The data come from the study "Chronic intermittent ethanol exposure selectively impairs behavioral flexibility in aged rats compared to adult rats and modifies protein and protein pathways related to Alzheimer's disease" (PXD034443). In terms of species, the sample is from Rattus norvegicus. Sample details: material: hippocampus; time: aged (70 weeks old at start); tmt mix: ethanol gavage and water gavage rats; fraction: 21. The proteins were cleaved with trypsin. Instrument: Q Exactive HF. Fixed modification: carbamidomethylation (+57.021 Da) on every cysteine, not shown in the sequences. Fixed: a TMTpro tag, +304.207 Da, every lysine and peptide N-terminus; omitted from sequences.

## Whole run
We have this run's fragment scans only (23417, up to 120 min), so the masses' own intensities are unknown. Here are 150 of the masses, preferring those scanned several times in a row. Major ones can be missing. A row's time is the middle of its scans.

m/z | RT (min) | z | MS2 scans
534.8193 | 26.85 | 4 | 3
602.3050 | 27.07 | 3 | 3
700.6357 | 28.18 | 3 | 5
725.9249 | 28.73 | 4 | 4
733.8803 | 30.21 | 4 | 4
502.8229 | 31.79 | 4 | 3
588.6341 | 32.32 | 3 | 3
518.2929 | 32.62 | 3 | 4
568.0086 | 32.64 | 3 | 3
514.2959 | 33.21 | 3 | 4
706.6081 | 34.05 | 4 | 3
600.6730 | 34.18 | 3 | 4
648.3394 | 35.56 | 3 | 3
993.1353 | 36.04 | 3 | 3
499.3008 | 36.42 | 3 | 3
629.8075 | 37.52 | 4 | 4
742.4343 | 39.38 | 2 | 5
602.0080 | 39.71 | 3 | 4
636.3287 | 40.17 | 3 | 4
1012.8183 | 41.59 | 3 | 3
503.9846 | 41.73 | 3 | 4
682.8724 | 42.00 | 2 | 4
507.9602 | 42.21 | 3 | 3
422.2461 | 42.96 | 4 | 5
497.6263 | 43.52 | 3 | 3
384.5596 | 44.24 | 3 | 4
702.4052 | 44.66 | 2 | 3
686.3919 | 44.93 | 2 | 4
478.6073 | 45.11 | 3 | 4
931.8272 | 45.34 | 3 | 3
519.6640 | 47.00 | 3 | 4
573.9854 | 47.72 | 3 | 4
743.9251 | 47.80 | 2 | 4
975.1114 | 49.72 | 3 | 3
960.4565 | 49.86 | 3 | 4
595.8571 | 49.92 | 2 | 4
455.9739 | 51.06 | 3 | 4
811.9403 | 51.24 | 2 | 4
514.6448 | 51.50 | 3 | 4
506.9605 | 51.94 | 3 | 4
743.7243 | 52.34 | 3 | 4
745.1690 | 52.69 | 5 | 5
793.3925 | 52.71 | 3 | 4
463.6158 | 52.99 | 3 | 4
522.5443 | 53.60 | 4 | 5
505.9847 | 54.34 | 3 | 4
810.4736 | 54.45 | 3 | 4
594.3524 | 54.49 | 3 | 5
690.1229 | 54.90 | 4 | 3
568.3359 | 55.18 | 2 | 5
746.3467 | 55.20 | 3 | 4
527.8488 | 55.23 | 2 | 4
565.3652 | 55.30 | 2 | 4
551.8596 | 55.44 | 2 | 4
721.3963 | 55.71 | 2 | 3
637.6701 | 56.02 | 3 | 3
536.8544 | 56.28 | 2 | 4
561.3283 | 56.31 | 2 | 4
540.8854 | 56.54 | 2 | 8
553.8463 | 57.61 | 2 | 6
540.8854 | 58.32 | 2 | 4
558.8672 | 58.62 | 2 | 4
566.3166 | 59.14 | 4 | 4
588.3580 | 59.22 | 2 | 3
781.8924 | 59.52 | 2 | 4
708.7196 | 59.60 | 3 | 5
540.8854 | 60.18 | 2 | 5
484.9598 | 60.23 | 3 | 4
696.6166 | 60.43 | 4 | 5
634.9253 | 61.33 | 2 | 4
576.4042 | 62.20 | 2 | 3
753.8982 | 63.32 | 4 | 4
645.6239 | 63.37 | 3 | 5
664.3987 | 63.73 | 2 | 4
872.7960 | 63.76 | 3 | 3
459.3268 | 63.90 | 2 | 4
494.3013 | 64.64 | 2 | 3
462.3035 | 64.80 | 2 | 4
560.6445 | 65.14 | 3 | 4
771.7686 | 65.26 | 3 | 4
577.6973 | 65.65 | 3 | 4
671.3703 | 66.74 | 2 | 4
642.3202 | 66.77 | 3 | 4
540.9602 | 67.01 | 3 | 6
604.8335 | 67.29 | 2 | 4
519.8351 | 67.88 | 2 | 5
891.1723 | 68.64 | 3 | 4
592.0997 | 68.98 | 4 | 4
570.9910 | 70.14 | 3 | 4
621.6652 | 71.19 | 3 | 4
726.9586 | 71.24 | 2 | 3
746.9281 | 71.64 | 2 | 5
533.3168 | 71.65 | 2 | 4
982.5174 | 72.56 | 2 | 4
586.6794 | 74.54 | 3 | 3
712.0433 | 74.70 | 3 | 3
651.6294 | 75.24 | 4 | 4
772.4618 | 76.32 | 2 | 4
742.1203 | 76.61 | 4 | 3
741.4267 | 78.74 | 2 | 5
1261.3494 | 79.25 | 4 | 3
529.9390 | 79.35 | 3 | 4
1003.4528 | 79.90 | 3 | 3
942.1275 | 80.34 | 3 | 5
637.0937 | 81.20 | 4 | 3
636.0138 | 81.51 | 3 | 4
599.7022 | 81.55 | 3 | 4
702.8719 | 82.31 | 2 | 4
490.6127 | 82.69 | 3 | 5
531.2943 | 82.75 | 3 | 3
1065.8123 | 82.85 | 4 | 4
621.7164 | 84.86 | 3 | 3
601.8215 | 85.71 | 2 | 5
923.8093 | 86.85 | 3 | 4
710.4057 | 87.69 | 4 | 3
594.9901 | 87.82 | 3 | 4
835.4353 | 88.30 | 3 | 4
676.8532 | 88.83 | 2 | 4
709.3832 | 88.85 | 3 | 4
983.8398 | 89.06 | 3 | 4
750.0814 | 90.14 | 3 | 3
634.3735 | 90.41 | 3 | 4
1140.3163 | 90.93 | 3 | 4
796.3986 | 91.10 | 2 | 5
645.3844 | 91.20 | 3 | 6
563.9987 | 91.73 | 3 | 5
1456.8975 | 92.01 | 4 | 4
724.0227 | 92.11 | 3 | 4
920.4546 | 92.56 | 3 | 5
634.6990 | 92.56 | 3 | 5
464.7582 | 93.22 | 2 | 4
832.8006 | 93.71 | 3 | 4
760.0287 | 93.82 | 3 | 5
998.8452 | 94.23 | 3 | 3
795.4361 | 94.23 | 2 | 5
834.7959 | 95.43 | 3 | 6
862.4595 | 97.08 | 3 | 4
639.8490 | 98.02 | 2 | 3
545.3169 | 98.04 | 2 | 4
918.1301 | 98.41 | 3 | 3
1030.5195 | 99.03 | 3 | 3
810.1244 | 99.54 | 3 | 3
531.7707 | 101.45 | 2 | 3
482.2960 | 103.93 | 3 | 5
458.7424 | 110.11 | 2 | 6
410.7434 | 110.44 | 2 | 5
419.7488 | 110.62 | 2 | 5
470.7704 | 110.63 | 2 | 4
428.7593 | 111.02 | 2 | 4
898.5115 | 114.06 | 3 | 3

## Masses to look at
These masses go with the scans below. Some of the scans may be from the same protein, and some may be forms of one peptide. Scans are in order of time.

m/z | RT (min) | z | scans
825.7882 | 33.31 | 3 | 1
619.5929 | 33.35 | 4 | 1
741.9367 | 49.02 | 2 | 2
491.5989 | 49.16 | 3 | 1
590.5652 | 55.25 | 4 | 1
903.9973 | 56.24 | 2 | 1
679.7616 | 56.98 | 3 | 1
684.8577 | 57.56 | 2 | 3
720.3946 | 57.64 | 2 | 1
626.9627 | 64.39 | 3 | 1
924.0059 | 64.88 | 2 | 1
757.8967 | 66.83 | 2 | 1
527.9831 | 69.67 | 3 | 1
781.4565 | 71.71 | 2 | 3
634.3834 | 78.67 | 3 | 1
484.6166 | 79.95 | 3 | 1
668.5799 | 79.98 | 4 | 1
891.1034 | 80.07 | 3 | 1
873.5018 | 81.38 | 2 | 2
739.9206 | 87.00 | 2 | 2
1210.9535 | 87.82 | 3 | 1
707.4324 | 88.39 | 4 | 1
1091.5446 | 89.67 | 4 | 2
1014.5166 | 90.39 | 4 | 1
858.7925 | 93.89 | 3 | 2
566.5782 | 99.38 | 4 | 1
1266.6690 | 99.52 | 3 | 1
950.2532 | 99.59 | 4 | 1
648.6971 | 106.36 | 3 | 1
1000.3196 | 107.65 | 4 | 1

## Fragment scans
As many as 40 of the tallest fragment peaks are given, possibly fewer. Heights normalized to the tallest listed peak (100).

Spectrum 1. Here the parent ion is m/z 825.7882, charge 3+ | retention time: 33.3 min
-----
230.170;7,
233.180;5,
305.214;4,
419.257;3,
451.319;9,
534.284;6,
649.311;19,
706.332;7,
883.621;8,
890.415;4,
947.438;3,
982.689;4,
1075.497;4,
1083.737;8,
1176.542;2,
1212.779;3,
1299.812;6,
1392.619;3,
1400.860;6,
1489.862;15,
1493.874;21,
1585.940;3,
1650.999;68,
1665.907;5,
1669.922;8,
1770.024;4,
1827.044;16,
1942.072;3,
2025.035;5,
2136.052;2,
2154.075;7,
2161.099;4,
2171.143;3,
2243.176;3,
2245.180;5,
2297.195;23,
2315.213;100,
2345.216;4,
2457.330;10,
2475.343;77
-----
Interpretation: NDDGPSGQTSETVKK
P(correct): 0.99
Runners-up: none close
Annotated peaks:
305.21 cleaved tag
419.26 b1
451.32 y1
534.28 b2
649.31 b3
706.33 b4
883.62 y2
890.42 b6
947.44 b7
982.69 y3
1075.50 b8
1083.74 y4
1176.54 b9
1212.78 y5
1299.81 y6
1392.62 b11
1400.86 y7
1585.94 y9
1770.02 y11
1827.04 y12
1942.07 y13
2025.04 b14
2475.34 parent

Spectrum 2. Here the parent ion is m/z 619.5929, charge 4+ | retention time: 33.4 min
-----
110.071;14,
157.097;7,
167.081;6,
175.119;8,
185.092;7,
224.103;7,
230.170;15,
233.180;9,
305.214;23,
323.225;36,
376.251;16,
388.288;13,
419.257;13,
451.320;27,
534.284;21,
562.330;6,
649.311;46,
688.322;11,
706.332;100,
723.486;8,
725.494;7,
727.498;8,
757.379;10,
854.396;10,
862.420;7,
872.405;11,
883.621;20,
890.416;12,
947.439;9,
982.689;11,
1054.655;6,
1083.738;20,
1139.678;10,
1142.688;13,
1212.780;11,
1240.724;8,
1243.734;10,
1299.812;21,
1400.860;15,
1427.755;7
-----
The same neutral mass as scan 1, in a different charge state and at about the same time. Recurring here: scan 1's b7, y1, y2, y3, y4, y5, y6 and y7.
Interpretation: NDDGPSGQTSETVKK
P(correct): 0.99
Runners-up: none close
Annotated peaks:
157.10 int. PS-CO
167.08 int. PS-H2O
185.09 int. PS
305.21 cleaved tag
419.26 b1
451.32 y1
534.28 b2
649.31 b3
688.32 b4-H2O
706.33 b4
862.42 a6
872.41 b6-H2O
883.62 y2
890.42 b6
947.44 b7
982.69 y3
1083.74 y4
1212.78 y5
1299.81 y6
1400.86 y7

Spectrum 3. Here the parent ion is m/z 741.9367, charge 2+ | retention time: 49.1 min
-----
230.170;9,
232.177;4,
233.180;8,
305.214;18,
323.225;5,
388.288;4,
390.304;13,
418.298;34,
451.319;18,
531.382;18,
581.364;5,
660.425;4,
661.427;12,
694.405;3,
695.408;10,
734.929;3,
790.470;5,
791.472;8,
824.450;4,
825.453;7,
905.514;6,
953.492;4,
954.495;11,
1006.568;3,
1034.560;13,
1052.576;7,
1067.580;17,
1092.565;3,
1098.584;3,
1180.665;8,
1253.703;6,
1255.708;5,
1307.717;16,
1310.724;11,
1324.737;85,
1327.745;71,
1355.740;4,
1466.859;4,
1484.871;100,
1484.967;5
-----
Interpretation: LIEENEK
P(correct): 0.95
Runners-up: none close
Annotated peaks:
305.21 cleaved tag
390.30 a1
418.30 b1
451.32 y1
531.38 b2
660.43 b3
694.41 y3

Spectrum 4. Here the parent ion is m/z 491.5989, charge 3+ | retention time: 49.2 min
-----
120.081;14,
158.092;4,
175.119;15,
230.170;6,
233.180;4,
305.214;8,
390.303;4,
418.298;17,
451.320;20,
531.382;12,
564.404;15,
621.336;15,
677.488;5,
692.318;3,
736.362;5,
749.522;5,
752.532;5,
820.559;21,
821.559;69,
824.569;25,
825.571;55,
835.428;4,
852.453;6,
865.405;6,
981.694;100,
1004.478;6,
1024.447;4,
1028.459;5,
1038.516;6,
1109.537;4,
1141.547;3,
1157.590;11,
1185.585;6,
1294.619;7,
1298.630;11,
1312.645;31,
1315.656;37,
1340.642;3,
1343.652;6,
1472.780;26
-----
Interpretation: FREDEGFLR
P(correct): 0.90
Runners-up: none close
Annotated peaks:
120.08 imm. F
158.09 y1-NH3
175.12 y1
305.21 cleaved tag
621.34 y5
736.36 y6
835.43 b4-NH3
852.45 b4
865.41 y7
1004.48 y8-NH3
1038.52 b6
1157.59 a7
1185.59 b7
1472.78 parent

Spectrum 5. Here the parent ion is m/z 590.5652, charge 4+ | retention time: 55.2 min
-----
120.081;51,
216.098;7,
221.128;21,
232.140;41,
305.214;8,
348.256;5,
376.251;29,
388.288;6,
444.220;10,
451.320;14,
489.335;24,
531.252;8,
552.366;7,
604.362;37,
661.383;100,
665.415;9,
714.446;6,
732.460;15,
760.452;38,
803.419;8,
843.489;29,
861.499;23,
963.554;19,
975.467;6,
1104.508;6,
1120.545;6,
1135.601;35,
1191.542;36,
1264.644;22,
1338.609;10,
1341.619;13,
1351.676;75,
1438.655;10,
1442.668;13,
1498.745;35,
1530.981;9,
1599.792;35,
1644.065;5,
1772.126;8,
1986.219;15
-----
Interpretation: AIDGVTFSEGDKSPDGR
P(correct): 0.99
Runners-up: none close
Annotated peaks:
120.08 imm. F
232.14 y2
305.21 cleaved tag
348.26 a1
376.25 b1
444.22 y4
489.34 b2
531.25 y5
604.36 b3
661.38 b4
732.46 a5
760.45 b5
843.49 b6-H2O
861.50 b6
963.55 y6
1135.60 y8
1264.64 y9
1351.68 y10
1498.75 y11
1599.79 y12

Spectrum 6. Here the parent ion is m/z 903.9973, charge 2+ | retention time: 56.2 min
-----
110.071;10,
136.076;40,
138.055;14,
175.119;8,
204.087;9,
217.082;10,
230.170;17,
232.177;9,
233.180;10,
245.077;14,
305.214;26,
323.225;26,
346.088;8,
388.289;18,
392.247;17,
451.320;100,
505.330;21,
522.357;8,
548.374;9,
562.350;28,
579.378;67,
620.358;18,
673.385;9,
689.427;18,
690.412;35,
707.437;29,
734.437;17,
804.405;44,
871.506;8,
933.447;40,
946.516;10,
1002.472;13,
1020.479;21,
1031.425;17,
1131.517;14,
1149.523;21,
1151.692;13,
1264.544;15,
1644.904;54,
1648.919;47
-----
Interpretation: no peptide assigned

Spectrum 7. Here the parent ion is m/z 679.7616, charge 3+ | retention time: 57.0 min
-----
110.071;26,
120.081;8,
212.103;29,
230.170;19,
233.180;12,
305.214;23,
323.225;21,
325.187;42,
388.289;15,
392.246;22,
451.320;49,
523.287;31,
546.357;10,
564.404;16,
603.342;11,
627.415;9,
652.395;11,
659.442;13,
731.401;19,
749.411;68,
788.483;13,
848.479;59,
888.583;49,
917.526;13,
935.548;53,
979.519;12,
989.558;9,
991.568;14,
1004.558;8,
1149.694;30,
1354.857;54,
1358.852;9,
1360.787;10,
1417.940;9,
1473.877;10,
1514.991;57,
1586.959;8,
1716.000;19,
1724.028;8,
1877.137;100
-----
Interpretation: SMPPKPNIIK
P(correct): 0.99
Runners-up: none close
Annotated peaks:
305.21 cleaved tag
325.19 int. PNI
392.25 b1
451.32 y1
523.29 b2
564.40 y2
627.42 int. PPK
888.58 y5
1149.69 b5
1360.79 b7
1417.94 y7
1473.88 b8
1514.99 y8
1586.96 b9

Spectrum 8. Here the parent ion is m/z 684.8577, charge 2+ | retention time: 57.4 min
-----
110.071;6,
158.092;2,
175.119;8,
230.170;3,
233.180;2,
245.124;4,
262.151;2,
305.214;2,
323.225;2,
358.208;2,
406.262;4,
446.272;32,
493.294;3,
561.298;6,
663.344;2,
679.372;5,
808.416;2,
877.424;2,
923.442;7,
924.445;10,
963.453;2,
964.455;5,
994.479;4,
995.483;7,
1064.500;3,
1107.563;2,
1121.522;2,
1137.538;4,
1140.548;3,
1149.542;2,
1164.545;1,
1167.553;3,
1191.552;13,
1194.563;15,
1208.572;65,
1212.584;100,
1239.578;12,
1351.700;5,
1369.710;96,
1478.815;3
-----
Interpretation: TSWEDALSR
P(correct): 0.99
Runners-up: none close
Annotated peaks:
158.09 y1-NH3
175.12 y1
245.12 y2-NH3
262.15 y2
305.21 cleaved tag
358.21 y3-NH3
406.26 b1
446.27 y4
493.29 b2
561.30 y5
679.37 b3
808.42 b4
923.44 b5
963.45 y8
994.48 b6
1107.56 b7

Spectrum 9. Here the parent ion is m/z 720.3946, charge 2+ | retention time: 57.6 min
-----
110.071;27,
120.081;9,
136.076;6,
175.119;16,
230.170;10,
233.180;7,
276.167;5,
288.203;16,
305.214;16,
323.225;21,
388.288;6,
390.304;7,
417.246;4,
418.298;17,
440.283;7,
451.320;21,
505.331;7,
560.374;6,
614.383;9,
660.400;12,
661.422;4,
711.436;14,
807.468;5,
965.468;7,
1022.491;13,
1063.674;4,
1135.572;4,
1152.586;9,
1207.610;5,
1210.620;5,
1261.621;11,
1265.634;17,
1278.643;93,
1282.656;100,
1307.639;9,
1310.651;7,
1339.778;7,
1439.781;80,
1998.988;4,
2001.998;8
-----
Interpretation: INQFSEEIR
P(correct): 0.99
Runners-up: none close
Annotated peaks:
120.08 imm. F
175.12 y1
288.20 y2
305.21 cleaved tag
390.30 a1
417.25 y3
418.30 b1
660.40 b3
807.47 b4
1022.49 y8
1152.59 b7
1439.78 parent

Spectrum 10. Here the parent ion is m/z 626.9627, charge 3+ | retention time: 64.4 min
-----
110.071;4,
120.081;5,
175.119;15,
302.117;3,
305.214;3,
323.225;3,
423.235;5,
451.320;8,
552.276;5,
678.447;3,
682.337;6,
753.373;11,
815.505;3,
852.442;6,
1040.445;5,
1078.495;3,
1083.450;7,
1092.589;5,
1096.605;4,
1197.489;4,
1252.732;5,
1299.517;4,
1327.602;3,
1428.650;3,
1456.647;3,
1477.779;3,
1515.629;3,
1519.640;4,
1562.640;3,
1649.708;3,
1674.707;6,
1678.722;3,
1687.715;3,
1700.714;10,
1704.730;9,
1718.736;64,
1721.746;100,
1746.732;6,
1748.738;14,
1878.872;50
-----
Interpretation: CSLNPEWNETFR, carrying a sodium ion in place of a proton (+21.982 Da) at an undetermined site
P(correct): 0.40
Runners-up: another sequence or form (0.60)
Annotated peaks:
120.08 imm. F
175.12 y1
305.21 cleaved tag
423.24 y3
552.28 b2
1083.45 y8-NH3
1197.49 y9-NH3
1327.60 b8
1428.65 a9
1456.65 b9
1878.87 parent

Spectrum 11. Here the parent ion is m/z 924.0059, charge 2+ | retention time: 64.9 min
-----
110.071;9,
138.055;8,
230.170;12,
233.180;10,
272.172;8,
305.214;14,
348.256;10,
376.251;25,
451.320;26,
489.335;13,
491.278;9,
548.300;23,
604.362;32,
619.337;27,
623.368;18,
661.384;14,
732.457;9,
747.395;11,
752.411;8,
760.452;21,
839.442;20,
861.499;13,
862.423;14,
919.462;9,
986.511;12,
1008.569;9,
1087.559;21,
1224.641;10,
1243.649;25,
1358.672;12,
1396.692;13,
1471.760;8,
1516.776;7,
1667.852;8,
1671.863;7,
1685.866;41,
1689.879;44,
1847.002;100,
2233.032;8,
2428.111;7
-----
Compared with scan 5, this peptide measures about 512.23 Da lighter. Shared peaks include scan 5's b1, b2, b3, b4, b5 and b6. Moved by the same mass: that scan's y6 to 451.32 (y1 here), y8 to 623.37 (y3 here), y9 to 752.41 (y4 here), y10 to 839.44 (y5 here), y11 to 986.51 (y6 here).
Interpretation: AIDGVTFSEGDK
P(correct): 0.99
Runners-up: none close
Annotated peaks:
305.21 cleaved tag
348.26 a1
376.25 b1
451.32 y1
489.34 b2
604.36 b3
623.37 y3
661.38 b4
732.46 a5
752.41 y4
760.45 b5
839.44 y5
861.50 b6
986.51 y6
1008.57 b7
1087.56 y7
1224.64 b9
1243.65 y9
1358.67 y10
1396.69 b11
1471.76 y11
1847.00 parent

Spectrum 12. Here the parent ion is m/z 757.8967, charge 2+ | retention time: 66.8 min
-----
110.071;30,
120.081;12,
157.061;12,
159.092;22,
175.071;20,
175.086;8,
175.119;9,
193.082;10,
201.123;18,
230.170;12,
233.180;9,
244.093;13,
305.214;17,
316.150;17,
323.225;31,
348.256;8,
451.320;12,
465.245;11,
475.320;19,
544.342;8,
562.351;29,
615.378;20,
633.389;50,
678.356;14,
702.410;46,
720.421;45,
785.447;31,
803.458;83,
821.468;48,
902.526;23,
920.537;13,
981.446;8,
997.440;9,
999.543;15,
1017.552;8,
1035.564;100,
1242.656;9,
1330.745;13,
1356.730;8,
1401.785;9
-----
Interpretation: GLSASTVDLSSSS
P(correct): 0.99
Runners-up: none close
Annotated peaks:
175.07 y2-H2O
193.08 y2
201.12 int. LS
305.21 cleaved tag
316.15 int. TVD
475.32 b2
544.34 b3-H2O
562.35 b3
615.38 b4-H2O
633.39 b4
702.41 b5-H2O
720.42 b5
803.46 b6-H2O
821.47 b6
902.53 b7-H2O
920.54 b7
1017.55 b8-H2O
1035.56 b8

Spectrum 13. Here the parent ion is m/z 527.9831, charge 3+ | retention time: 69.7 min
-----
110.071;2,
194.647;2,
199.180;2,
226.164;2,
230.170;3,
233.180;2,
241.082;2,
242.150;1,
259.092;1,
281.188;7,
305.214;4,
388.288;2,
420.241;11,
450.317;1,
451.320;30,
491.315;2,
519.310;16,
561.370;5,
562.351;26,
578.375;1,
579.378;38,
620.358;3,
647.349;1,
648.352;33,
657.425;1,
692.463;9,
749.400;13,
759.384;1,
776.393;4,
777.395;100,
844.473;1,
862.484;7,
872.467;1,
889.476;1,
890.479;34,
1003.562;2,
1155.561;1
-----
Interpretation: DVEELIQK
P(correct): 0.99
Runners-up: none close
Annotated peaks:
226.16 y1++
241.08 int. EE-H2O
242.15 int. IQ
259.09 int. EE
305.21 cleaved tag
420.24 b1
451.32 y1
491.32 a2
519.31 b2
561.37 y2-H2O
562.35 y2-NH3
579.38 y2
620.36 a3
648.35 b3
692.46 y3
749.40 a4
759.38 b4-H2O
777.40 b4
862.48 a5
872.47 b5-H2O
890.48 b5
1003.56 b6

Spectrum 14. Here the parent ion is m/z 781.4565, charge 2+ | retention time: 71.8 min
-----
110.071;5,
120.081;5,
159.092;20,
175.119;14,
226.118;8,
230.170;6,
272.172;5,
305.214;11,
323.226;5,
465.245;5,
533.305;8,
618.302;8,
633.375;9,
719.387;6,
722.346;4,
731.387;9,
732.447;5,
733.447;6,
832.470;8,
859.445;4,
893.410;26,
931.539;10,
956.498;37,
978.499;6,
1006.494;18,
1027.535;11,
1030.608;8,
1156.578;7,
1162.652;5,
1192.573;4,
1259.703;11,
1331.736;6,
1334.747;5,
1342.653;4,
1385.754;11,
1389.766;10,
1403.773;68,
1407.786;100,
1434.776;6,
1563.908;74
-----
Interpretation: PMVVLGSSALQR
P(correct): 0.50
Runners-up: another sequence or form (0.50)
Annotated peaks:
175.12 y1
305.21 cleaved tag
533.31 b2

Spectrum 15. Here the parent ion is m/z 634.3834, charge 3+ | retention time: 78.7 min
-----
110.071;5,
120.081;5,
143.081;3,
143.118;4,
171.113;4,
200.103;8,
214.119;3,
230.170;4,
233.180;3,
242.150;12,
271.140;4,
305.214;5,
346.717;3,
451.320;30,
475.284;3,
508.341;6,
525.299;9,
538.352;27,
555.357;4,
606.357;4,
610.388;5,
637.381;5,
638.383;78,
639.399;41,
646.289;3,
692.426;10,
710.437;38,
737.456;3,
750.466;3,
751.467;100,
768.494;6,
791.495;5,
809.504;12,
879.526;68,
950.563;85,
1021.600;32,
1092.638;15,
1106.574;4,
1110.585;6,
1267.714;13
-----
Interpretation: YGLIQAAAVATSK
P(correct): 0.99
Runners-up: none close
Annotated peaks:
143.08 int. AA
143.12 int. GL-CO
171.11 int. GL
200.10 int. QA
214.12 int. AAA
242.15 int. IQ
271.14 int. QAA
305.21 cleaved tag
346.72 y4-H2O++
451.32 y1
525.30 b2
538.35 y2
610.39 a3
638.38 b3
639.40 y3
692.43 y4-H2O
710.44 y4
751.47 b4
791.50 y5-H2O
809.50 y5
879.53 b5
950.56 b6
1021.60 b7
1092.64 b8

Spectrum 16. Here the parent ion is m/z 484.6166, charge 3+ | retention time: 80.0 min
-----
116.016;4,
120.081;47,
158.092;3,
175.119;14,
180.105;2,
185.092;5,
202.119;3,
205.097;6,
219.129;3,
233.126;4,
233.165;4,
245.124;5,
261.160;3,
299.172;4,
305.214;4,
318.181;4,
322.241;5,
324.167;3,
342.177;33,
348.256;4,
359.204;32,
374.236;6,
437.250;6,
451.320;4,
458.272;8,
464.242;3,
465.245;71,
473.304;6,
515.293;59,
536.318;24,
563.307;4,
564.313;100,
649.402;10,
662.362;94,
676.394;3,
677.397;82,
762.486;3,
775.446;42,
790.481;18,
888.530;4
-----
Interpretation: CVLIFGVPSR
P(correct): 0.99
Runners-up: none close
Annotated peaks:
120.08 imm. F
158.09 y1-NH3
175.12 y1
180.11 y3++
185.09 int. PS
205.10 int. FG
233.17 int. IF-CO
245.12 y2-NH3
261.16 int. IF
305.21 cleaved tag
318.18 int. IFG
342.18 y3-NH3
359.20 y3
437.25 a1
458.27 y4
465.25 b1
515.29 y5
536.32 a2
564.31 b2
649.40 a3
662.36 y6
677.40 b3
762.49 a4
775.45 y7
790.48 b4
888.53 y8

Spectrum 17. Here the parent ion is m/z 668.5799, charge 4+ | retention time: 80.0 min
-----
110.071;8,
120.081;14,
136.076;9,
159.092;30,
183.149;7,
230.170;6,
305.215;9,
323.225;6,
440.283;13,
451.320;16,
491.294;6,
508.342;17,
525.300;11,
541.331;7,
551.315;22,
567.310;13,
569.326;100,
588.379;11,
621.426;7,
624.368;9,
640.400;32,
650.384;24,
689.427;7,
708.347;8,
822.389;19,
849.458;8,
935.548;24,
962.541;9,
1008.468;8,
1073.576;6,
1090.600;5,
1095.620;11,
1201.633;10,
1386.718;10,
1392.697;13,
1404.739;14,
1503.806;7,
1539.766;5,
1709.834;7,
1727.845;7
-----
Interpretation: WGCNWCVWQQLCTHK
P(correct): 0.99
Runners-up: none close
Annotated peaks:
110.07 imm. H
159.09 imm. W
305.22 cleaved tag
451.32 y1
491.29 b1
588.38 y2
689.43 y3
708.35 b3
822.39 b4
849.46 y4
962.54 y5
1008.47 b5
1073.58 y6-NH3
1090.60 y6
1201.63 y7-NH3
1386.72 y8-H2O
1404.74 y8
1503.81 y9

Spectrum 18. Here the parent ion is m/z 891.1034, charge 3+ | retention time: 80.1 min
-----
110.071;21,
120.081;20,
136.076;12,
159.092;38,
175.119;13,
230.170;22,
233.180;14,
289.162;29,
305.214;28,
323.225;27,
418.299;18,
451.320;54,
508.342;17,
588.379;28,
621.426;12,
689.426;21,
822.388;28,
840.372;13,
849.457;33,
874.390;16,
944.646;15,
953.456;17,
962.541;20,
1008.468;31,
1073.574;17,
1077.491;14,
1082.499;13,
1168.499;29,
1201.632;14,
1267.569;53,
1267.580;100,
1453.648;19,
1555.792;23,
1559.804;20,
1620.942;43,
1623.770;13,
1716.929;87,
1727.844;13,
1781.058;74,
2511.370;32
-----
Same neutral mass as scan 17, at another charge and at about the same time. Shared peaks include that scan's b4, b5, y1, y2, y3, y4 and y5.
Interpretation: WGCNWCVWQQLCTHK
P(correct): 0.99
Runners-up: none close
Annotated peaks:
110.07 imm. H
159.09 imm. W
305.21 cleaved tag
451.32 y1
588.38 y2
689.43 y3
822.39 b4
849.46 y4
962.54 y5
1008.47 b5
1073.57 y6-NH3
1082.50 y14-NH3++
1168.50 b6
1201.63 y7-NH3
1267.57 b7
1453.65 b8

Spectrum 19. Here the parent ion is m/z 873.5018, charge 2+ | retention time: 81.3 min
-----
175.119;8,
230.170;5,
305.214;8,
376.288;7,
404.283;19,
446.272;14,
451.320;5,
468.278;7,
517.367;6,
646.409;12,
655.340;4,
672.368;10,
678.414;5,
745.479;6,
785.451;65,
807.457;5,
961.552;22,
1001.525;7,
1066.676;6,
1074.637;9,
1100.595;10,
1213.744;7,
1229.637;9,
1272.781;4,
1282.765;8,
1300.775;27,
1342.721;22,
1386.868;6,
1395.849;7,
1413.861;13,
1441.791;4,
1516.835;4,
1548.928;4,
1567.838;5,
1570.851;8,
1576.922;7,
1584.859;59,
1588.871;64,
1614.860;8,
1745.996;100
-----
Interpretation: VLEVTDLPEGITR
P(correct): 0.99
Runners-up: none close
Annotated peaks:
175.12 y1
305.21 cleaved tag
376.29 a1
404.28 b1
446.27 y4
517.37 b2
646.41 b3
655.34 y6-NH3
672.37 y6
745.48 b4
785.45 y7
961.55 b6
1001.53 y9
1074.64 b7
1100.60 y10
1229.64 y11
1342.72 y12
1746.00 parent

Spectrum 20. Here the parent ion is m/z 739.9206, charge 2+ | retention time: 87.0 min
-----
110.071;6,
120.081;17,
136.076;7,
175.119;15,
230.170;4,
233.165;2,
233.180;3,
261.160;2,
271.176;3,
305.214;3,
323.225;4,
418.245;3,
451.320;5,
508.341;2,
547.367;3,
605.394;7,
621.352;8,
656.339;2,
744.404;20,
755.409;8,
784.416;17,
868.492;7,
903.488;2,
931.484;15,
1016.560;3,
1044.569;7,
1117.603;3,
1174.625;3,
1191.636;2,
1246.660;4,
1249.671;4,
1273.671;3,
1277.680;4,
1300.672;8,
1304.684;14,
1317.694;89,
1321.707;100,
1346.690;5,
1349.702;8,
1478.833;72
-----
Interpretation: GTSAYFLFLR
P(correct): 0.99
Runners-up: none close
Annotated peaks:
120.08 imm. F
136.08 imm. Y
175.12 y1
271.18 y2-NH3
305.21 cleaved tag
418.25 y3-NH3
621.35 b4
784.42 b5
903.49 a6
931.48 b6
1016.56 y8
1044.57 b7
1117.60 y9
1191.64 b8
1478.83 parent

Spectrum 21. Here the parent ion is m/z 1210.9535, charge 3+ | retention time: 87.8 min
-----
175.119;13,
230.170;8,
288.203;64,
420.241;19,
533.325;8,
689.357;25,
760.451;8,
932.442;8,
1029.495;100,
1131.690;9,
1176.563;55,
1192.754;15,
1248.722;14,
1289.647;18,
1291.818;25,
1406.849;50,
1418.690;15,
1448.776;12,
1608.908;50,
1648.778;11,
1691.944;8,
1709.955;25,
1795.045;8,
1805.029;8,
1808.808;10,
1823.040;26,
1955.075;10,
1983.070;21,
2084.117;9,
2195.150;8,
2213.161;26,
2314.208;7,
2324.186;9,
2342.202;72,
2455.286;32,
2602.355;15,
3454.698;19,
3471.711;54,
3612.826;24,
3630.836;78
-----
Interpretation: DLLNKVDSDTLCTEEIFPNEGAGTDLR
P(correct): 0.99
Runners-up: none close
Annotated peaks:
175.12 y1
288.20 y2
420.24 b1
533.33 b2
689.36 y7
760.45 b4
932.44 y9
1029.50 y10
1176.56 y11
1192.75 b5
1289.65 y12
1291.82 b6
1406.85 b7
1418.69 y13
1608.91 b9
1648.78 y15
1691.94 b10-H2O
1709.96 b10
1795.05 a11
1805.03 b11-H2O
1808.81 y16
1823.04 b11
1955.08 a12
1983.07 b12
2084.12 b13
2195.15 b14-H2O
2213.16 b14
2314.21 a15
2324.19 b15-H2O
2342.20 b15
2455.29 b16
2602.36 b17
3630.84 parent

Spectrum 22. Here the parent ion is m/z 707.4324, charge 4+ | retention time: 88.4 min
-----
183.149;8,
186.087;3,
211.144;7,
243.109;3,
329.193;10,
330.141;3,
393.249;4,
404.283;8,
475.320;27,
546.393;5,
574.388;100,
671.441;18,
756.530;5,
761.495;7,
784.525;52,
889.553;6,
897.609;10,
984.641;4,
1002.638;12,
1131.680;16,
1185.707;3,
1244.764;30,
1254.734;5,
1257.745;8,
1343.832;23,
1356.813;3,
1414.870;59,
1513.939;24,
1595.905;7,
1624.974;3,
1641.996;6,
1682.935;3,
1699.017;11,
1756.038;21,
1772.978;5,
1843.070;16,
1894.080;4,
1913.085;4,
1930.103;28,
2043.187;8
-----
Interpretation: VAVPLLSSGGQVAVLELQKPGR
P(correct): 0.99
Runners-up: none close
Annotated peaks:
183.15 int. PL-CO
186.09 int. GQ
211.14 int. PL
243.11 int. GGQ
329.19 y3
330.14 int. SGGQ
404.28 b1
475.32 b2
546.39 a3
574.39 b3
671.44 b4
756.53 a5
761.50 y4
784.53 b5
889.55 y5
897.61 b6
984.64 b7
1002.64 y6
1131.68 y7
1185.71 b10
1244.76 y8
1343.83 y9
1414.87 y10
1513.94 y11
1624.97 y12-NH3
1642.00 y12
1699.02 y13
1756.04 y14
1843.07 y15
1913.09 y16-NH3
1930.10 y16
2043.19 y17

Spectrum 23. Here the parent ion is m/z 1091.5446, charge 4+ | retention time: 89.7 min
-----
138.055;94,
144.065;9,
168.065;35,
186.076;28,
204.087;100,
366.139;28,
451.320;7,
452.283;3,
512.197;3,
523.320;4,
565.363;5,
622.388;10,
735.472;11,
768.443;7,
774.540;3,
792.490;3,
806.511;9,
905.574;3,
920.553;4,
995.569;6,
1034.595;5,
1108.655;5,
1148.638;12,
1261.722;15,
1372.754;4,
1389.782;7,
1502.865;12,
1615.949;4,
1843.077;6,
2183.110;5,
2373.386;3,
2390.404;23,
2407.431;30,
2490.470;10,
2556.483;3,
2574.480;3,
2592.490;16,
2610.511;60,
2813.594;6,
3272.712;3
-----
Interpretation: FAVLANNNLQILNINK, glycosylated (about 1956 Da of glycan, composition uncertain)
P(correct): 0.90
Runners-up: none close
Annotated peaks:
138.06 HexNAc fragment oxonium
144.07 HexNAc fragment oxonium
168.07 HexNAc-2H2O oxonium
186.08 HexNAc-H2O oxonium
204.09 HexNAc oxonium
366.14 HexHexNAc oxonium
451.32 y1
452.28 b1
512.20 HexHexNAcFuc oxonium
523.32 b2
565.36 y2
622.39 b3
735.47 b4
792.49 y4
806.51 b5
905.57 y5
920.55 b6
1034.60 b7
1148.64 b8
1261.72 b9
1372.75 b10-NH3
1389.78 b10
1502.87 b11
1615.95 b12
1843.08 b14
2407.43 Y0
2610.51 Y1
2813.59 Y2

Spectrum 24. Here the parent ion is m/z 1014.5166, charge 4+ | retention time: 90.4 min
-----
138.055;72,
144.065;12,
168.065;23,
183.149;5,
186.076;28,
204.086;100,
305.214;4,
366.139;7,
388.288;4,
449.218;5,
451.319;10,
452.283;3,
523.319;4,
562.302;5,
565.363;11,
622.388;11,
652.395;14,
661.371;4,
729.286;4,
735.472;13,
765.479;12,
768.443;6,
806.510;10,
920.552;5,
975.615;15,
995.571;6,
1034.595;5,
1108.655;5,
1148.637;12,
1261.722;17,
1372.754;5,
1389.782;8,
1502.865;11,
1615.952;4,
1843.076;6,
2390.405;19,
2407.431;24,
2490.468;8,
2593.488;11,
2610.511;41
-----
Interpretation: FAVLANNNLQILNINK carrying about 1648 Da of N-glycan of unsettled composition
P(correct): 0.90
Runners-up: none close
Annotated peaks:
138.06 HexNAc fragment oxonium
144.07 HexNAc fragment oxonium
168.07 HexNAc-2H2O oxonium
186.08 HexNAc-H2O oxonium
204.09 HexNAc oxonium
305.21 cleaved tag
366.14 HexHexNAc oxonium
451.32 y1
452.28 b1
523.32 b2
565.36 y2
622.39 b3
735.47 b4
806.51 b5
920.55 b6
1034.60 b7
1148.64 b8
1261.72 b9
1372.75 b10-NH3
1389.78 b10
1502.87 b11
1615.95 b12
1843.08 b14
2407.43 Y0
2610.51 Y1

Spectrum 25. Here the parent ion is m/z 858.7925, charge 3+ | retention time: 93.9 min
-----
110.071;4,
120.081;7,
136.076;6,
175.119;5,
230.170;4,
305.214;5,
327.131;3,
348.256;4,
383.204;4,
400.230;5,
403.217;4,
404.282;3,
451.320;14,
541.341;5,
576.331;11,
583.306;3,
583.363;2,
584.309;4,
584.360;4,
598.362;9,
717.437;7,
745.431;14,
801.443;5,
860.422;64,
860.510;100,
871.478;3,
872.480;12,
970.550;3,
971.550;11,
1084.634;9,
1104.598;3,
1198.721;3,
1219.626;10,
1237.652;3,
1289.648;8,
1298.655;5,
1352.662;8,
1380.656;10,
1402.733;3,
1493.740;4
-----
Interpretation: VHGFLMNDCLLVATWLPQR
P(correct): 0.90
Runners-up: none close
Annotated peaks:
110.07 imm. H
120.08 imm. F
175.12 y1
305.21 cleaved tag
383.20 y3-NH3
400.23 y3
404.28 b1
541.34 b2
598.36 b3
717.44 a4
745.43 b4
871.48 y7
970.55 y8
971.55 b6-H2O

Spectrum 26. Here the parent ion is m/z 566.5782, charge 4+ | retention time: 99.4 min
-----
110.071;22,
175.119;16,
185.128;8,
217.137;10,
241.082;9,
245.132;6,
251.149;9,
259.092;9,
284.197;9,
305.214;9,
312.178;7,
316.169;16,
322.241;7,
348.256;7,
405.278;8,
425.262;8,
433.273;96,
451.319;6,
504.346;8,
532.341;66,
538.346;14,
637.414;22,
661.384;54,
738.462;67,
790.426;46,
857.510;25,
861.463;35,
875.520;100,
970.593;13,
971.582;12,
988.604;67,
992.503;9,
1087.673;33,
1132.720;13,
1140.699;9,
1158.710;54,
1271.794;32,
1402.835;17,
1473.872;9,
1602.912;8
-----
Interpretation: QVEEAMLAVLHTVLLHR
P(correct): 0.99
Runners-up: none close
Annotated peaks:
110.07 imm. H
175.12 y1
185.13 int. LA
217.14 int. ML-CO
241.08 int. EE-H2O
245.13 int. ML
251.15 int. LH
259.09 int. EE
284.20 int. LAV
305.21 cleaved tag
312.18 y2
316.17 int. AML
405.28 a1
425.26 y3
433.27 b1
504.35 a2
532.34 b2
538.35 y4
637.41 y5
661.38 b3
738.46 y6
790.43 b4
857.51 y7-H2O
861.46 b5
875.52 y7
970.59 y8-H2O
971.58 y8-NH3
988.60 y8
992.50 b6
1087.67 y9
1140.70 y10-H2O
1158.71 y10
1271.79 y11
1402.84 y12
1473.87 y13
1602.91 y14

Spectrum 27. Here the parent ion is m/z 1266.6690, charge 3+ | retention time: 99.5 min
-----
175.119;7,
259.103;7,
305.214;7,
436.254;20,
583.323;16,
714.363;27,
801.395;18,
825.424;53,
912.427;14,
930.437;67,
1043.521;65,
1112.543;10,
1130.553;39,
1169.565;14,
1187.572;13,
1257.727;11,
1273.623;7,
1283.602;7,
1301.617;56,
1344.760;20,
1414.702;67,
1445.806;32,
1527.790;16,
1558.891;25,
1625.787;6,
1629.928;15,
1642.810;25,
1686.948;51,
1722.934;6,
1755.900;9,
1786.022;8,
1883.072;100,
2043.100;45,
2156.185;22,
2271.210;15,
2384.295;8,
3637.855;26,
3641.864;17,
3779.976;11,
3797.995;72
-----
Interpretation: MFMSELSGNIIDICPVGALTSKPYAFTAR
P(correct): 0.99
Runners-up: none close
Annotated peaks:
175.12 y1
259.10 int. SGN
305.21 cleaved tag
436.25 b1
583.32 b2
714.36 b3
801.40 b4
825.42 y7
912.43 b5-H2O
930.44 b5
1043.52 b6
1112.54 b7-H2O
1130.55 b7
1169.57 b8-H2O
1187.57 b8
1257.73 y8
1273.62 a9
1283.60 b9-H2O
1301.62 b9
1344.76 y9
1414.70 b10
1445.81 y10
1527.79 b11
1558.89 y11
1625.79 b12-NH3
1629.93 y12
1642.81 b12
1686.95 y13
1755.90 b13
1786.02 y14
1883.07 y15
2043.10 y16
2156.19 y17
2271.21 y18
2384.30 y19
3798.00 parent

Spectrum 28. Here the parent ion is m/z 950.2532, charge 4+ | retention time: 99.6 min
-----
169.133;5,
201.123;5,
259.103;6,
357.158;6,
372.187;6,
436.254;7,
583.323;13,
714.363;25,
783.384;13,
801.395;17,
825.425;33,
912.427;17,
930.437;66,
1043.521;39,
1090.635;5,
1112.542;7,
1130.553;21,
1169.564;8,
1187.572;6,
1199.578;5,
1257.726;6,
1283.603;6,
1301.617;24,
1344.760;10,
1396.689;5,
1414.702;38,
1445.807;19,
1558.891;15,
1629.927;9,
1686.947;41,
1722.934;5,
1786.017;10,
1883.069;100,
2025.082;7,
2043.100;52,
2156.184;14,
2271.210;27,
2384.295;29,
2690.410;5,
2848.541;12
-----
The same neutral mass as scan 27, in a different charge state and at about the same time. Recurring here: that scan's y12, y13, y14, y15, y16, y17, y18 and y19.
Interpretation: MFMSELSGNIIDICPVGALTSKPYAFTAR
P(correct): 0.99
Runners-up: none close
Annotated peaks:
201.12 int. LS
259.10 int. SGN
357.16 int. CPV
372.19 int. LSGN
436.25 b1
583.32 b2
714.36 b3
783.38 b4-H2O
801.40 b4
825.43 y7
912.43 b5-H2O
930.44 b5
1043.52 b6
1112.54 b7-H2O
1130.55 b7
1169.56 b8-H2O
1187.57 b8
1257.73 y8
1283.60 b9-H2O
1301.62 b9
1344.76 y9
1396.69 b10-H2O
1414.70 b10
1445.81 y10
1558.89 y11
1629.93 y12
1686.95 y13
1786.02 y14
1883.07 y15
2025.08 y16-H2O
2043.10 y16
2156.18 y17
2271.21 y18
2384.30 y19

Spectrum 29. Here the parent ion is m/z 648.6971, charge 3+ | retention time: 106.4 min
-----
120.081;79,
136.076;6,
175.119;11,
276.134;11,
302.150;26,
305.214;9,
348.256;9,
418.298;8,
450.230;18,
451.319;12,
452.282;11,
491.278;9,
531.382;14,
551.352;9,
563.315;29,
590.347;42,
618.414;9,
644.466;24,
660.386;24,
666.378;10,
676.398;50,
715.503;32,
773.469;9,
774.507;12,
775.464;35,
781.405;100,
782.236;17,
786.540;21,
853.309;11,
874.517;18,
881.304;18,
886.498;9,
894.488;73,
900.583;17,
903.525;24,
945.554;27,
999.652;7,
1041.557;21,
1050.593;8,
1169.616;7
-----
Interpretation: FVDDLFQVILSTSR
P(correct): 0.99
Runners-up: none close
Annotated peaks:
120.08 imm. F
175.12 y1
276.13 int. FQ
305.21 cleaved tag
450.23 y4
452.28 b1
551.35 b2
563.32 y5
666.38 b3
676.40 y6
775.46 y7
781.41 b4
886.50 y8-NH3
894.49 b5
903.53 y8
1041.56 b6
1050.59 y9
1169.62 b7

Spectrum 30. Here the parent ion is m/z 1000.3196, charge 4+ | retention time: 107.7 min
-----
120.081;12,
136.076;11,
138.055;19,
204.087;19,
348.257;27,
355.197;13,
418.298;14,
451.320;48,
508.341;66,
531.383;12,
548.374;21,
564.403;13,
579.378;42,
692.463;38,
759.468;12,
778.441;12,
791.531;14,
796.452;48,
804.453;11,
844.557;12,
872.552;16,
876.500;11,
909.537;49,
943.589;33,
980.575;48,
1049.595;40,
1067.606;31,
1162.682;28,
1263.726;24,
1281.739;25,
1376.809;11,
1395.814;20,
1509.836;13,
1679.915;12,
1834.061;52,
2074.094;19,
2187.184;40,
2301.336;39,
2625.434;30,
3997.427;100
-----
Interpretation: VFSSALASITLDTSPGSLIPLLDPDSGLLVLAGK + a sodium ion in place of a proton (+21.982 Da) (site open)
P(correct): 0.40
Runners-up: another sequence or form (0.60)
Annotated peaks:
120.08 imm. F
355.20 int. PGSL
451.32 y1
508.34 y2
579.38 y3
692.46 y4
778.44 b5-H2O
791.53 y5
796.45 b5
909.54 b6
980.58 b7
1049.60 b8-H2O
1067.61 b8
1162.68 b9-H2O
1263.73 b10-H2O
1281.74 b10
1376.81 b11-H2O
1509.84 y27++
2074.09 b18
2187.18 b19
2625.43 b23

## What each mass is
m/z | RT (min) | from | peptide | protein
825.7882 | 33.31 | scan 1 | NDDGPSGQTSETVKK | Sltm
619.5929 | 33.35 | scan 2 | NDDGPSGQTSETVKK | Sltm
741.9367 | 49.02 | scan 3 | LIEENEK | Ncam2
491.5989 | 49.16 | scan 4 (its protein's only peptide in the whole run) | FREDEGFLR | Kcna3 (rests on one peptide)
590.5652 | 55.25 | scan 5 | AIDGVTFSEGDKSPDGR | Ncam2
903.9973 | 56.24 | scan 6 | unassigned | -
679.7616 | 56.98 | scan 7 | SMPPKPNIIK | Ncam2
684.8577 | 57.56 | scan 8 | TSWEDALSR | Ndufs1
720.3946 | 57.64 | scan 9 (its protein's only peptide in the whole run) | INQFSEEIR | Ift74 (rests on one peptide)
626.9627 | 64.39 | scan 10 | CSLNPEWNETFR, carrying a sodium ion in place of a proton (+21.982 Da) at an undetermined site (only a guess) | Prkcb, if the peptide is right
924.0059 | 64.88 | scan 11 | AIDGVTFSEGDK | Ncam2
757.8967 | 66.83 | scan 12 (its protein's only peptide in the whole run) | GLSASTVDLSSSS | Klc4 (rests on one peptide)
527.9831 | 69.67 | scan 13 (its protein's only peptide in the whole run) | DVEELIQK | Pakap (rests on one peptide)
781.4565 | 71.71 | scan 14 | PMVVLGSSALQR (uncertain) | Ndufs1, if the peptide is right
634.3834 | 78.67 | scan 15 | YGLIQAAAVATSK | Plxnb1
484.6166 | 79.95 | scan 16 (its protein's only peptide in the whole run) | CVLIFGVPSR | Alad (rests on one peptide)
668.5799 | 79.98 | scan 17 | WGCNWCVWQQLCTHK | Plxnb1
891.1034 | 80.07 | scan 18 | WGCNWCVWQQLCTHK | Plxnb1
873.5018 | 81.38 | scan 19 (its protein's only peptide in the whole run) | VLEVTDLPEGITR | R3hdm2 (rests on one peptide)
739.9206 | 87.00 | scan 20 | GTSAYFLFLR | Plxnb1
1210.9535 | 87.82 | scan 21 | DLLNKVDSDTLCTEEIFPNEGAGTDLR | Ndufs1
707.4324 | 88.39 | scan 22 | VAVPLLSSGGQVAVLELQKPGR | Coro7
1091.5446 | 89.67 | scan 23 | FAVLANNNLQILNINK, glycosylated (about 1956 Da of glycan, composition uncertain) | Ncam2
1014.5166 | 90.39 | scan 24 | FAVLANNNLQILNINK carrying about 1648 Da of N-glycan of unsettled composition | Ncam2
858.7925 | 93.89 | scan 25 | VHGFLMNDCLLVATWLPQR | Exoc8
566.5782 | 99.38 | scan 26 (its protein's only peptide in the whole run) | QVEEAMLAVLHTVLLHR | Atg101 (rests on one peptide)
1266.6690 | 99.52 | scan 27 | MFMSELSGNIIDICPVGALTSKPYAFTAR | Ndufs1
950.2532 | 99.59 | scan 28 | MFMSELSGNIIDICPVGALTSKPYAFTAR | Ndufs1
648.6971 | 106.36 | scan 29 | FVDDLFQVILSTSR | Plxnb1
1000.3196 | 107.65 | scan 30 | VFSSALASITLDTSPGSLIPLLDPDSGLLVLAGK with a sodium ion in place of a proton (+21.982 Da) (unlocalised) (only a guess) | Coro7, if the peptide is right

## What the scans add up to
- Scans 3, 5, 7, 11, 23 and 24: 5 peptides of Neural cell adhesion molecule 2 (Ncam2, A0ABK0LEM6). These scans cover residues 163-178, 250-256, 337-353 and 683-692 of its 837 residues.
- Scans 8, 21, 27 and 28: 3 peptides of NADH-ubiquinone oxidoreductase 75 kDa subunit, mitochondrial (Ndufs1, Q66HF1). These scans cover residues 213-241, 317-325 and 356-382 of its 727 residues. Scan 14 may belong here too.
- Scans 15, 17, 18, 20 and 29: 4 peptides of Plexin-B1 (Plxnb1, D3ZDX5). These scans cover residues 225-234, 273-285, 649-663 and 1918-1931 of its 2121 residues.